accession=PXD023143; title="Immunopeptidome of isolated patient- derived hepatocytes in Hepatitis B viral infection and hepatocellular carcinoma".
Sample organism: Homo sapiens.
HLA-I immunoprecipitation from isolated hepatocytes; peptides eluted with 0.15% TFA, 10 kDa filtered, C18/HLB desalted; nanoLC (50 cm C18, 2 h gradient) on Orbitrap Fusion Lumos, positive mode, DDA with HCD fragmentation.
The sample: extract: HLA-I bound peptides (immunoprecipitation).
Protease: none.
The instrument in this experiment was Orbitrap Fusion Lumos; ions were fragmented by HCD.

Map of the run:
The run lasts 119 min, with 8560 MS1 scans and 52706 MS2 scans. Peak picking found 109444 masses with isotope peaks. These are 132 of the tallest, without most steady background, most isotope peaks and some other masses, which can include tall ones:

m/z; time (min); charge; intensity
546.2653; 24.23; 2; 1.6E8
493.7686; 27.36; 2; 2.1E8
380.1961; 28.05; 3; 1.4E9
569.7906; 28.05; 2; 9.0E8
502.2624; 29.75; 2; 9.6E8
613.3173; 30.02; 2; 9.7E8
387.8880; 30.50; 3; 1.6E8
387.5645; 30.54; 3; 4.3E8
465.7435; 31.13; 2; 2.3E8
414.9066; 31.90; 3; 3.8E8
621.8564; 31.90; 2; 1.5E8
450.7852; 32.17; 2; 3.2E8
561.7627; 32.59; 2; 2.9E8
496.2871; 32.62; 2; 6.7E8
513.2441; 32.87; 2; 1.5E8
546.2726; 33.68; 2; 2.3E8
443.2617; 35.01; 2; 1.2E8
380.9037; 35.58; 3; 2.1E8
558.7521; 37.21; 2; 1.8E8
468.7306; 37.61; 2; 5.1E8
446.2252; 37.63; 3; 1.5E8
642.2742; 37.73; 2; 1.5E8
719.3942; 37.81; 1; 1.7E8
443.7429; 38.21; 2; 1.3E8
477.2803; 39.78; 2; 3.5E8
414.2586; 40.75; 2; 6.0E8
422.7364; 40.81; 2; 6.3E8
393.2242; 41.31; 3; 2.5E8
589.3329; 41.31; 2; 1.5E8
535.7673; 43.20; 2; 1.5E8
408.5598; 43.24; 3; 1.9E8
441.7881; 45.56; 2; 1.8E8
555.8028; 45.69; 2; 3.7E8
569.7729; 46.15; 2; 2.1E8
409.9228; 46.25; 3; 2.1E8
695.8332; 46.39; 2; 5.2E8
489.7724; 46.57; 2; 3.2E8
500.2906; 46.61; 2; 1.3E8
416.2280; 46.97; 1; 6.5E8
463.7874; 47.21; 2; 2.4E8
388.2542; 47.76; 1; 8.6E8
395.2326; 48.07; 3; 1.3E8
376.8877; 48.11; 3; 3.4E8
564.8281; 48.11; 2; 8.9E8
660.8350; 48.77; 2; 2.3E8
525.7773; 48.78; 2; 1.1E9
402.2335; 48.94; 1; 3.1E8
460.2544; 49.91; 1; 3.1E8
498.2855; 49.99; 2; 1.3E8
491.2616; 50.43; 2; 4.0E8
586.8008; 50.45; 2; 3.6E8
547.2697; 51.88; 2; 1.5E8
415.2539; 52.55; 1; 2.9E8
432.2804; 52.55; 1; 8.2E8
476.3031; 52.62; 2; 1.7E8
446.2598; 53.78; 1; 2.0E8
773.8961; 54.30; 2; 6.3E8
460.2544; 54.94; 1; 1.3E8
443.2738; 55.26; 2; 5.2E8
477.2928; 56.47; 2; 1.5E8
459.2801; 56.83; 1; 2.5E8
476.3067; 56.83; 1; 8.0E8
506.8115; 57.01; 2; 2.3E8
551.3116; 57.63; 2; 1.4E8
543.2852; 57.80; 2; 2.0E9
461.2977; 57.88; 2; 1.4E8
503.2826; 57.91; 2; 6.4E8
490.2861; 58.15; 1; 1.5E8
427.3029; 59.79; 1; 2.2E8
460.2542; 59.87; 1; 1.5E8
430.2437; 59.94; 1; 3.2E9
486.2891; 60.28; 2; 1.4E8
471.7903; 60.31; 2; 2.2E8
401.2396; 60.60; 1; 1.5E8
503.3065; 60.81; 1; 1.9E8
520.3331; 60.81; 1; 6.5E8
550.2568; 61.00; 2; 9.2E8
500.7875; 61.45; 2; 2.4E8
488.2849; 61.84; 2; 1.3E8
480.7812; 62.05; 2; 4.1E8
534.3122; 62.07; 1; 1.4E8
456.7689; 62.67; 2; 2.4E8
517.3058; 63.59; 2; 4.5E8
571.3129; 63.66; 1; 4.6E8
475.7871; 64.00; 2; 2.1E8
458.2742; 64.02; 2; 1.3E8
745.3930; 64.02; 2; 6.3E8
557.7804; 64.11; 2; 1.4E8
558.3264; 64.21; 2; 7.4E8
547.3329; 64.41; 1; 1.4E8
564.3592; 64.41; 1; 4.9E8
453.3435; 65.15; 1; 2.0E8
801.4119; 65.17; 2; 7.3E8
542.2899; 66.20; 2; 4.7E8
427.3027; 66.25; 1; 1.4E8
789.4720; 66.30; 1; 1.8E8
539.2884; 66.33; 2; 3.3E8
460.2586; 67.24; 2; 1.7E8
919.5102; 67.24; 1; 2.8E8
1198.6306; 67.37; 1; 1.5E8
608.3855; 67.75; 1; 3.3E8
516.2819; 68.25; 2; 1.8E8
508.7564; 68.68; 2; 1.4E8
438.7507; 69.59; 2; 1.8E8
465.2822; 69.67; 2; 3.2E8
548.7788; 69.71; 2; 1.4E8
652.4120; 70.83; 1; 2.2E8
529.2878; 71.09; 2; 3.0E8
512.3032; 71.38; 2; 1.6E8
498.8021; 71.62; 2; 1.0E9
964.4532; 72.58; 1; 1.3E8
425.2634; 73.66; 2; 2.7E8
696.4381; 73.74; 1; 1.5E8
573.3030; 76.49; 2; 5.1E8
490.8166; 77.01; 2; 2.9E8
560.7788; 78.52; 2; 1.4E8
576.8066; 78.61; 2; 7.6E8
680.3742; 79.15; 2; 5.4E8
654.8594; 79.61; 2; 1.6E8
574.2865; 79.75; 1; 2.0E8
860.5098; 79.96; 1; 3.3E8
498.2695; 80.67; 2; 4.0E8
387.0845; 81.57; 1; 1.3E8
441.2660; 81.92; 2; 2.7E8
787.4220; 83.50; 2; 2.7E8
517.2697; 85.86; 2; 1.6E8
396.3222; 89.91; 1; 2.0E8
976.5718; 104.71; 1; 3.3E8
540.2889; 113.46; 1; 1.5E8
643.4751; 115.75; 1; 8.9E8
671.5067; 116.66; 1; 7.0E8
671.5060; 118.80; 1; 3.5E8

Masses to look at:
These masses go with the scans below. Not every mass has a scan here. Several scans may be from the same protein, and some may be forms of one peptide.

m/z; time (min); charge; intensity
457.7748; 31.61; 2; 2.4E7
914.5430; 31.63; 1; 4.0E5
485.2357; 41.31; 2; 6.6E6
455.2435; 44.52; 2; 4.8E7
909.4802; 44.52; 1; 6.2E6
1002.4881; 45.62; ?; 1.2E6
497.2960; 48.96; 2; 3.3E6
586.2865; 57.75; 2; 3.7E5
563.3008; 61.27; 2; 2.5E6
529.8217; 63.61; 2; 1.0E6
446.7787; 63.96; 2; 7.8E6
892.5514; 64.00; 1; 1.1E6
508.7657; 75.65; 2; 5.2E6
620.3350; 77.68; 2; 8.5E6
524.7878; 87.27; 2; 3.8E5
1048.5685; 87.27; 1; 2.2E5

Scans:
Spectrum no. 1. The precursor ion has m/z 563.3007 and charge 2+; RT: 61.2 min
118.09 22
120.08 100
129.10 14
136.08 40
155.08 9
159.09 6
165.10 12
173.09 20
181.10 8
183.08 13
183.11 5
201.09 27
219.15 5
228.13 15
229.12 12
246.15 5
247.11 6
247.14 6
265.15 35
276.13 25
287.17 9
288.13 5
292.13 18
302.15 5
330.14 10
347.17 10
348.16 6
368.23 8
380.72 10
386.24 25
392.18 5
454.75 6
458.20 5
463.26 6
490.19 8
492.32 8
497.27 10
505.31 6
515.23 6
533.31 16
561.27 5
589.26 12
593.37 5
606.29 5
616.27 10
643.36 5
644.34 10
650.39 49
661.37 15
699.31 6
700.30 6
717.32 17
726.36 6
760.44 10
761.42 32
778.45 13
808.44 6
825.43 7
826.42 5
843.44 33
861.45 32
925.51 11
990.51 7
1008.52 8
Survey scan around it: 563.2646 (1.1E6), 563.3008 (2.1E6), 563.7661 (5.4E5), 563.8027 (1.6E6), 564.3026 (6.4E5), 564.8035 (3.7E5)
Assignment: EAFQGTKVFV, probability 99%
Peak identities: [(118.09, "y1+"), (265.15, "y2+"), (492.32, "y4+"), (593.37, "y5+"), (650.39, "y6+"), (778.45, "y7+"), (925.51, "y8+"), (463.26, "y8++"), (201.09, "b2+"), (348.16, "b3+"), (861.45, "b8+"), (1008.52, "b9+"), (247.14, "y2-H2O+"), (760.44, "y7-H2O+"), (761.42, "y7-NH3+"), (380.72, "y7-H2O++"), (454.75, "y8-NH3++"), (183.08, "b2-H2O+"), (330.14, "b3-H2O+"), (458.20, "b4-H2O+"), (515.23, "b5-H2O+"), (616.27, "b6-H2O+"), (843.44, "b8-H2O+"), (990.51, "b9-H2O+"), (173.09, "a2+"), (276.13, "internal FQ"), (287.17, "internal GTK"), (347.17, "internal AFQ"), (386.24, "internal GTKV"), (120.08, "imm(F)")]

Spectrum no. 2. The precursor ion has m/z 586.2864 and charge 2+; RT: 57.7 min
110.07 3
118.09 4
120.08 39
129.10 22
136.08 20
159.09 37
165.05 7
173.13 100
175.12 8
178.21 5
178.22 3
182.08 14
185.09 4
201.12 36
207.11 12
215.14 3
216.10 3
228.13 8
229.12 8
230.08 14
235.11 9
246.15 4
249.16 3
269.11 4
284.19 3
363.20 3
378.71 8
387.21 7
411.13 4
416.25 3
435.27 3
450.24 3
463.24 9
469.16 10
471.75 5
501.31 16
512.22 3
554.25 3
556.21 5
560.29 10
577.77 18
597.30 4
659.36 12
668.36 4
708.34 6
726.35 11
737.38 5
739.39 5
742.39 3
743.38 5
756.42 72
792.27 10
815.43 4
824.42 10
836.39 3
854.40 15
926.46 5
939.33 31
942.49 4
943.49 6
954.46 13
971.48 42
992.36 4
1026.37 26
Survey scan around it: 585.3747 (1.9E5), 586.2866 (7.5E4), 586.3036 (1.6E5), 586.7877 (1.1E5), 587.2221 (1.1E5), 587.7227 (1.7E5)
Assignment: DNWPVFTHR, probability 99%
Peak identities: [(175.12, "y1+"), (560.29, "y4+"), (659.36, "y5+"), (756.42, "y6+"), (378.71, "y6++"), (942.49, "y7+"), (471.75, "y7++"), (230.08, "b2+"), (739.39, "y6-NH3+"), (463.24, "y7-NH3++"), (577.77, "precursor-NH3++"), (110.07, "imm(H)"), (120.08, "imm(F)"), (159.09, "imm(W)")]

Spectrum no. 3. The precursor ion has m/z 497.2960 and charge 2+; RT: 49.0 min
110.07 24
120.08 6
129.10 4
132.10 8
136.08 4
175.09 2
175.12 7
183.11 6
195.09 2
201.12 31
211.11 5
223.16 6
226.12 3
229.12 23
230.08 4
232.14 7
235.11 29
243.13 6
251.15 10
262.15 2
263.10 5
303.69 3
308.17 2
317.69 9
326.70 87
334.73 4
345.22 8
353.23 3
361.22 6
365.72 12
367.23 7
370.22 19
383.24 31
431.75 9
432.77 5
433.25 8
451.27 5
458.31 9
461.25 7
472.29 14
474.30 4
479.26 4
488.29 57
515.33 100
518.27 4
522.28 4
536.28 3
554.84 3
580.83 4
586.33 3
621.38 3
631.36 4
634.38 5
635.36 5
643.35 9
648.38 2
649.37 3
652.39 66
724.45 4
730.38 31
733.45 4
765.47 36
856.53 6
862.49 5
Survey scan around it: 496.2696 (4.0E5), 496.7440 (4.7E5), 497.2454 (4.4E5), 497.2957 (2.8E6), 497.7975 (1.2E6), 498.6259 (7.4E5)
Assignment: EVLHGLIGR, probability 99%
Peak identities: [(175.12, "y1+"), (232.14, "y2+"), (345.22, "y3+"), (458.31, "y4+"), (515.33, "y5+"), (652.39, "y6+"), (326.70, "y6++"), (765.47, "y7+"), (383.24, "y7++"), (432.77, "y8++"), (229.12, "b2+"), (479.26, "b4+"), (536.28, "b5+"), (649.37, "b6+"), (635.36, "y6-NH3+"), (211.11, "b2-H2O+"), (461.25, "b4-H2O+"), (518.27, "b5-H2O+"), (631.36, "b6-H2O+"), (201.12, "a2+"), (451.27, "a4+"), (488.29, "precursor-H2O++"), (195.09, "internal HG"), (223.16, "internal LH-CO"), (251.15, "internal LH"), (308.17, "internal LHG"), (110.07, "imm(H)")]

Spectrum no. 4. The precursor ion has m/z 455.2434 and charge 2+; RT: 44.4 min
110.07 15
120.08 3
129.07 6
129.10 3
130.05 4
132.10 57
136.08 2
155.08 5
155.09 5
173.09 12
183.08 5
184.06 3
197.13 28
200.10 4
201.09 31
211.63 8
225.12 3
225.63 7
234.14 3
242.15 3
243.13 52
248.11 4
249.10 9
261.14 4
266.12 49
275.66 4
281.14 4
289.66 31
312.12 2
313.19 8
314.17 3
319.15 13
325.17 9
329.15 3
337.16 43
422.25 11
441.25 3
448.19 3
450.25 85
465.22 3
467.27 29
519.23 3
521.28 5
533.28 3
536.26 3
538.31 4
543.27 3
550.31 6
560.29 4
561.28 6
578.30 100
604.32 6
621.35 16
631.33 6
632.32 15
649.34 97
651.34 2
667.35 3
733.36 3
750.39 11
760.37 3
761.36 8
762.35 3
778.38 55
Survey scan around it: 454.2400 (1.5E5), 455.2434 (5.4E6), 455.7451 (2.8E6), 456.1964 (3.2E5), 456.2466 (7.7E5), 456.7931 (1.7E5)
Assignment: HQALQAEI, probability 99%
Peak identities: [(132.10, "y1+"), (261.14, "y2+"), (266.12, "b2+"), (337.16, "b3+"), (450.25, "b4+"), (225.63, "b4++"), (578.30, "b5+"), (289.66, "b5++"), (649.34, "b6+"), (325.17, "b6++"), (778.38, "b7+"), (243.13, "y2-H2O+"), (314.17, "y3-H2O+"), (248.11, "b2-H2O+"), (249.10, "b2-NH3+"), (319.15, "b3-H2O+"), (560.29, "b5-H2O+"), (561.28, "b5-NH3+"), (281.14, "b5-NH3++"), (631.33, "b6-H2O+"), (632.32, "b6-NH3+"), (760.37, "b7-H2O+"), (761.36, "b7-NH3+"), (422.25, "a4+"), (550.31, "a5+"), (621.35, "a6+"), (750.39, "a7+"), (173.09, "internal AE-CO"), (183.08, "internal AE-H2O"), (200.10, "internal QA"), (201.09, "internal AE"), (242.15, "internal LQ"), (313.19, "internal QAL"), (329.15, "internal QAE"), (441.25, "internal QALQ"), (110.07, "imm(H)")]

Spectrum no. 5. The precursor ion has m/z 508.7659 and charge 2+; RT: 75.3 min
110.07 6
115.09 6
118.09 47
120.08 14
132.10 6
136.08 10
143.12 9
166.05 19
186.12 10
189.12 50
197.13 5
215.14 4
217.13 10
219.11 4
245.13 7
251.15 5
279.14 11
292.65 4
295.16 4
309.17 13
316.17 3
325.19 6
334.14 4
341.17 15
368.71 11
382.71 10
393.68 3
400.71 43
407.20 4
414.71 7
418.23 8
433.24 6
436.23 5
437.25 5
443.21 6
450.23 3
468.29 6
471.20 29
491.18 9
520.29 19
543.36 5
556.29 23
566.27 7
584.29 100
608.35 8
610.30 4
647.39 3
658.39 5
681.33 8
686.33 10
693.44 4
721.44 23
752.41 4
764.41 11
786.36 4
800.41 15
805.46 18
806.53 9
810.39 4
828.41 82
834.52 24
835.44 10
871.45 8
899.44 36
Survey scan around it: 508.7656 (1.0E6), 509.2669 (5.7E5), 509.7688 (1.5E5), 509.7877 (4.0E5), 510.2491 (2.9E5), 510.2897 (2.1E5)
Assignment: M(+15.99)SVHLPFAV, probability 99%
Peak identities: [(118.09, "y1+"), (189.12, "y2+"), (433.24, "y4+"), (334.14, "b3+"), (471.20, "b4+"), (584.29, "b5+"), (292.65, "b5++"), (681.33, "b6+"), (341.17, "b6++"), (828.41, "b7+"), (414.71, "b7++"), (899.44, "b8+"), (450.23, "b8++"), (407.20, "b4-CH4SO+"), (520.29, "b5-CH4SO+"), (566.27, "b5-H2O+"), (764.41, "b7-CH4SO+"), (810.39, "b7-H2O+"), (835.44, "b8-CH4SO+"), (443.21, "a4+"), (556.29, "a5+"), (800.41, "a7+"), (871.45, "a8+"), (217.13, "internal PF-CO"), (219.11, "internal FA"), (245.13, "internal PF"), (251.15, "internal HL"), (316.17, "internal PFA"), (437.25, "internal SVHL"), (110.07, "imm(H)"), (120.08, "imm(F)")]

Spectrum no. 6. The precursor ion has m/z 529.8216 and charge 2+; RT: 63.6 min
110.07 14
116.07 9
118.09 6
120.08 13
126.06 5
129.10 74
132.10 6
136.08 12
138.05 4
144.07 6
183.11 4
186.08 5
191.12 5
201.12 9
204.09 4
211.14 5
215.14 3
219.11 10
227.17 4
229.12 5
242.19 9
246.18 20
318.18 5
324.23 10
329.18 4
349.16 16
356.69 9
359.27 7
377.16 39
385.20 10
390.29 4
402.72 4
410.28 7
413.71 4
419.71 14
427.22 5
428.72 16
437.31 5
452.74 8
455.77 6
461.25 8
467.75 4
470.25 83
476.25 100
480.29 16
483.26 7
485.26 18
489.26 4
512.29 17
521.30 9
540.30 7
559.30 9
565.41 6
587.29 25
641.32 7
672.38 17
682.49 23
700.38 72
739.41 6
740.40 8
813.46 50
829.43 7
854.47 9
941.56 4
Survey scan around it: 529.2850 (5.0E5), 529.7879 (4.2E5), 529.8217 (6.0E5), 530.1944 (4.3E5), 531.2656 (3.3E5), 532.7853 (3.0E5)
Assignment: (-17.03)-QQHPLILKV, probability 99%
Peak identities: [(118.09, "y1+"), (246.18, "y2+"), (359.27, "y3+"), (682.49, "y6+"), (410.28, "y7++"), (377.16, "b3+"), (587.29, "b5+"), (700.38, "b6+"), (813.46, "b7+"), (941.56, "b8+"), (349.16, "a3+"), (559.30, "a5+"), (672.38, "a6+"), (324.23, "internal PLI"), (437.31, "internal PLIL"), (565.41, "internal PLILK"), (110.07, "imm(H)")]

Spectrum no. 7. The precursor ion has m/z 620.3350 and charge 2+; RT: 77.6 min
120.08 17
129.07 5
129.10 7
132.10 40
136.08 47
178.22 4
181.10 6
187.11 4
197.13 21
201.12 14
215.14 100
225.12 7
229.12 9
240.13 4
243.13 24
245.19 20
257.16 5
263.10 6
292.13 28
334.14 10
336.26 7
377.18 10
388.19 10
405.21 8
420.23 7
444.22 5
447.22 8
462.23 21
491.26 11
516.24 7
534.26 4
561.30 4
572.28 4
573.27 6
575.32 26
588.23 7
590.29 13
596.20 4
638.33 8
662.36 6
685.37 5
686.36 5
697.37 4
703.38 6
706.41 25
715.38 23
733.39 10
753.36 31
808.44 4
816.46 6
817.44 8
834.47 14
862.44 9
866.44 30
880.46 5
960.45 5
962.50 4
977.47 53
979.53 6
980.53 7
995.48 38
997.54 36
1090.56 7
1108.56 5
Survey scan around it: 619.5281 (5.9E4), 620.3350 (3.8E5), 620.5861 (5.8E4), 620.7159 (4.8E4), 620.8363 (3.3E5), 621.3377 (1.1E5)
Assignment: EIYQKAFDLI, probability 99%
Peak identities: [(132.10, "y1+"), (245.19, "y2+"), (706.41, "y6+"), (834.47, "y7+"), (997.54, "y8+"), (243.13, "b2+"), (534.26, "b4+"), (662.36, "b5+"), (733.39, "b6+"), (880.46, "b7+"), (995.48, "b8+"), (1108.56, "b9+"), (816.46, "y7-H2O+"), (817.44, "y7-NH3+"), (979.53, "y8-H2O+"), (225.12, "b2-H2O+"), (388.19, "b3-H2O+"), (516.24, "b4-H2O+"), (715.38, "b6-H2O+"), (862.44, "b7-H2O+"), (977.47, "b8-H2O+"), (1090.56, "b9-H2O+"), (215.14, "a2+"), (201.12, "internal DL-CO"), (229.12, "internal DL"), (257.16, "internal QK"), (263.10, "internal FD"), (292.13, "internal YQ"), (334.14, "internal AFD"), (405.21, "internal IYQ"), (420.23, "internal YQK"), (447.22, "internal AFDL"), (462.23, "internal KAFD"), (491.26, "internal YQKA"), (120.08, "imm(F)"), (136.08, "imm(Y)"), (980.53, "y8-H2O+ isotope")]

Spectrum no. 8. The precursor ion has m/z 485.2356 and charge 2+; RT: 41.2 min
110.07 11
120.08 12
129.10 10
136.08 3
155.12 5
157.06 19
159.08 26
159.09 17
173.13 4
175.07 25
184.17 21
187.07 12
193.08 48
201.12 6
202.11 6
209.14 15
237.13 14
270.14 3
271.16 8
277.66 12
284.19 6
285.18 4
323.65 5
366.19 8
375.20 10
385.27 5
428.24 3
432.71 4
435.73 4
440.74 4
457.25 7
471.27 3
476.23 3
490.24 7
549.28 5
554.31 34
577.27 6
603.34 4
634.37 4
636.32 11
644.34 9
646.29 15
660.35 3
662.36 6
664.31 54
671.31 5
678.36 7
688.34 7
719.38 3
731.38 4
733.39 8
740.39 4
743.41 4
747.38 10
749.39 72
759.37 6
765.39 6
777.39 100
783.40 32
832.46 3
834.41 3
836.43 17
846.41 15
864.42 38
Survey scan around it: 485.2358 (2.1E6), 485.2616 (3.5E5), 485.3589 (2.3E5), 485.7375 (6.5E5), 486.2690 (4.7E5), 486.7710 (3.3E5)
Assignment: DAFRSSLSS, probability 95%
Peak identities: [(193.08, "y2+"), (783.40, "y7+"), (187.07, "b2+"), (490.24, "b4+"), (577.27, "b5+"), (664.31, "b6+"), (777.39, "b7+"), (864.42, "b8+"), (432.71, "b8++"), (175.07, "y2-H2O+"), (765.39, "y7-H2O+"), (836.43, "y8-H2O+"), (646.29, "b6-H2O+"), (323.65, "b6-H2O++"), (759.37, "b7-H2O+"), (846.41, "b8-H2O+"), (159.08, "a2+"), (549.28, "a5+"), (749.39, "a7+"), (476.23, "precursor-H2O++"), (173.13, "internal SL-CO"), (201.12, "internal SL"), (120.08, "imm(F)")]

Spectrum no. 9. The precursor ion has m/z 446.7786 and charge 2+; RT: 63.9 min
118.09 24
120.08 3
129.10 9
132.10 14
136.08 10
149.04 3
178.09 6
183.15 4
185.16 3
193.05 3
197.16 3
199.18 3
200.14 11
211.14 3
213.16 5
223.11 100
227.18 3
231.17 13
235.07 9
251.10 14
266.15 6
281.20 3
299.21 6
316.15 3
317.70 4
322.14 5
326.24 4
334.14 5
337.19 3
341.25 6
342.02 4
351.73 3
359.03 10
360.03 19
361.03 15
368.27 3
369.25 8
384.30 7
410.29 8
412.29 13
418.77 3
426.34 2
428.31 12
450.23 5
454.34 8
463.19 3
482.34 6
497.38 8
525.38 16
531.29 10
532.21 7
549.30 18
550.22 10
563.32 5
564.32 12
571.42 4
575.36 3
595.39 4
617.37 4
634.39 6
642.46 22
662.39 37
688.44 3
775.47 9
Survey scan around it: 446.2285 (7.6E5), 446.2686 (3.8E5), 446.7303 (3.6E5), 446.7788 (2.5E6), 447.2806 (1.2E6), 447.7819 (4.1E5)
Assignment: SYAKVLLV, probability 99%
Peak identities: [(118.09, "y1+"), (231.17, "y2+"), (571.42, "y5+"), (642.46, "y6+"), (251.10, "b2+"), (322.14, "b3+"), (450.23, "b4+"), (549.30, "b5+"), (662.39, "b6+"), (775.47, "b7+"), (213.16, "y2-H2O+"), (326.24, "y3-H2O+"), (531.29, "b5-H2O+"), (266.15, "b5-H2O++"), (223.11, "a2+"), (634.39, "a6+"), (199.18, "internal LL-CO"), (200.14, "internal AK"), (227.18, "internal LL"), (299.21, "internal AKV"), (341.25, "internal KVL"), (412.29, "internal AKVL"), (454.34, "internal KVLL"), (136.08, "imm(Y)")]

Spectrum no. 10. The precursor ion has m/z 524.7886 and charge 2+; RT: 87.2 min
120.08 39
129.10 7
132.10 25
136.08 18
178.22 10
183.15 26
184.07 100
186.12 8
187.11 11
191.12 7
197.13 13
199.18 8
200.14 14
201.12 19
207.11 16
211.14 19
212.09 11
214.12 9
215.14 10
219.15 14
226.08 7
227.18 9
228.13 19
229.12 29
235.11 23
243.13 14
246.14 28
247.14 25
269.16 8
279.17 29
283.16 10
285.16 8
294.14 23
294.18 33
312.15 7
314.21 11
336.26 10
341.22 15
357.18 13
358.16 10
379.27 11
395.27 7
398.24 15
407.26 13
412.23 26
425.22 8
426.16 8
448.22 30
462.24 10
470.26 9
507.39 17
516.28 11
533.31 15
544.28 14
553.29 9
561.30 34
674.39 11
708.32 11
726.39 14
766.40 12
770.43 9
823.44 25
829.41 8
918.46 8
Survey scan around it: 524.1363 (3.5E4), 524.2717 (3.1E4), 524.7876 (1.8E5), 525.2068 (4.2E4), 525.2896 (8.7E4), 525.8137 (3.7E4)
Assignment: YAVNILENI, probability 98%
Peak identities: [(132.10, "y1+"), (246.14, "y2+"), (235.11, "b2+"), (448.22, "b4+"), (561.30, "b5+"), (674.39, "b6+"), (228.13, "y2-H2O+"), (229.12, "y2-NH3+"), (357.18, "y3-H2O+"), (358.16, "y3-NH3+"), (470.26, "y4-H2O+"), (544.28, "b5-NH3+"), (207.11, "a2+"), (533.31, "a5+"), (516.28, "precursor-NH3++"), (285.16, "internal AVN"), (341.22, "internal NIL"), (398.24, "internal AVNI"), (136.08, "imm(Y)")]

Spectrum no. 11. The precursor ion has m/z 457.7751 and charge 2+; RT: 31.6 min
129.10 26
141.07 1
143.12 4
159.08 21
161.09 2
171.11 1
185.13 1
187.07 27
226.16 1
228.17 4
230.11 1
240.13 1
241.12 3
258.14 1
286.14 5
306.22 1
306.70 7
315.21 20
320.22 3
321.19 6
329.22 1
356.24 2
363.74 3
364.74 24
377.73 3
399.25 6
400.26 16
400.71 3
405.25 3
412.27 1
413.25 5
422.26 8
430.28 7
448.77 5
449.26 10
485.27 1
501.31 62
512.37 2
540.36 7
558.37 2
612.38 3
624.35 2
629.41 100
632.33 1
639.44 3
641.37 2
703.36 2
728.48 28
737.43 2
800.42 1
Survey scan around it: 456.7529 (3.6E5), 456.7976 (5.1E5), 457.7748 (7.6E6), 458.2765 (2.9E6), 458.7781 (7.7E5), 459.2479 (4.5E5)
Assignment: DAVKARLAA, probability 99%
Peak identities: [(161.09, "y2+"), (430.28, "y4+"), (501.31, "y5+"), (629.41, "y6+"), (315.21, "y6++"), (728.48, "y7+"), (364.74, "y7++"), (400.26, "y8++"), (187.07, "b2+"), (286.14, "b3+"), (485.27, "b5+"), (641.37, "b6+"), (321.19, "b6++"), (377.73, "b7++"), (413.25, "b8++"), (412.27, "y4-H2O+"), (612.38, "y6-NH3+"), (306.70, "y6-NH3++"), (624.35, "b6-NH3+"), (737.43, "b7-NH3+"), (159.08, "a2+"), (258.14, "a3+"), (448.77, "precursor-H2O++"), (449.26, "precursor-NH3++"), (143.12, "internal AV-CO"), (171.11, "internal AV"), (185.13, "internal LA"), (228.17, "internal VK"), (356.24, "internal KAR")]

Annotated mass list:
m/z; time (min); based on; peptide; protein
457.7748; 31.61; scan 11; DAVKARLAA; SPTAN1
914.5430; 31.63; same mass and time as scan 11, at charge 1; DAVKARLAA; SPTAN1
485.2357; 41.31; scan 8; DAFRSSLSS; SPTAN1
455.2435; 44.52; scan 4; HQALQAEI; SPTAN1
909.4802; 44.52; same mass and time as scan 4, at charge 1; HQALQAEI; SPTAN1
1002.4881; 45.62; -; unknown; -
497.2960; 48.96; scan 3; EVLHGLIGR; CERK
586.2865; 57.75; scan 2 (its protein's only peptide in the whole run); DNWPVFTHR; CDH5 (rests on one peptide)
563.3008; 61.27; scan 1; EAFQGTKVFV; PSME3
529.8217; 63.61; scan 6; (-17.03)-QQHPLILKV; QSER1
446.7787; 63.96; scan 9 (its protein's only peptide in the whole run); SYAKVLLV; PRKCI (or a close relative) (rests on one peptide)
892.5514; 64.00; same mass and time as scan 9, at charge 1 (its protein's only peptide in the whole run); SYAKVLLV; PRKCI (or a close relative) (rests on one peptide)
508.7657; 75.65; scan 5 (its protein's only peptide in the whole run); M(+15.99)SVHLPFAV; SEPTIN11 (rests on one peptide)
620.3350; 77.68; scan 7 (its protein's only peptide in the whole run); EIYQKAFDLI; KPNA1 (or a close relative) (rests on one peptide)
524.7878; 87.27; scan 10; YAVNILENI; QSER1
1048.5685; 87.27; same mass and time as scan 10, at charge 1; YAVNILENI; QSER1

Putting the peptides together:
- Scans 4, 8 and 11: 3 peptides of Spectrin alpha chain, non-erythrocytic 1 (SPTAN1, Q13813). These scans cover residues 826-833, 1627-1635 and 2134-2142 of its 2472 residues.
- Scans 6 and 10: 2 peptides of Glutamine and serine-rich protein 1 (QSER1, Q2KHR3). These scans cover residues 678-686 and 1301-1309 of its 1735 residues.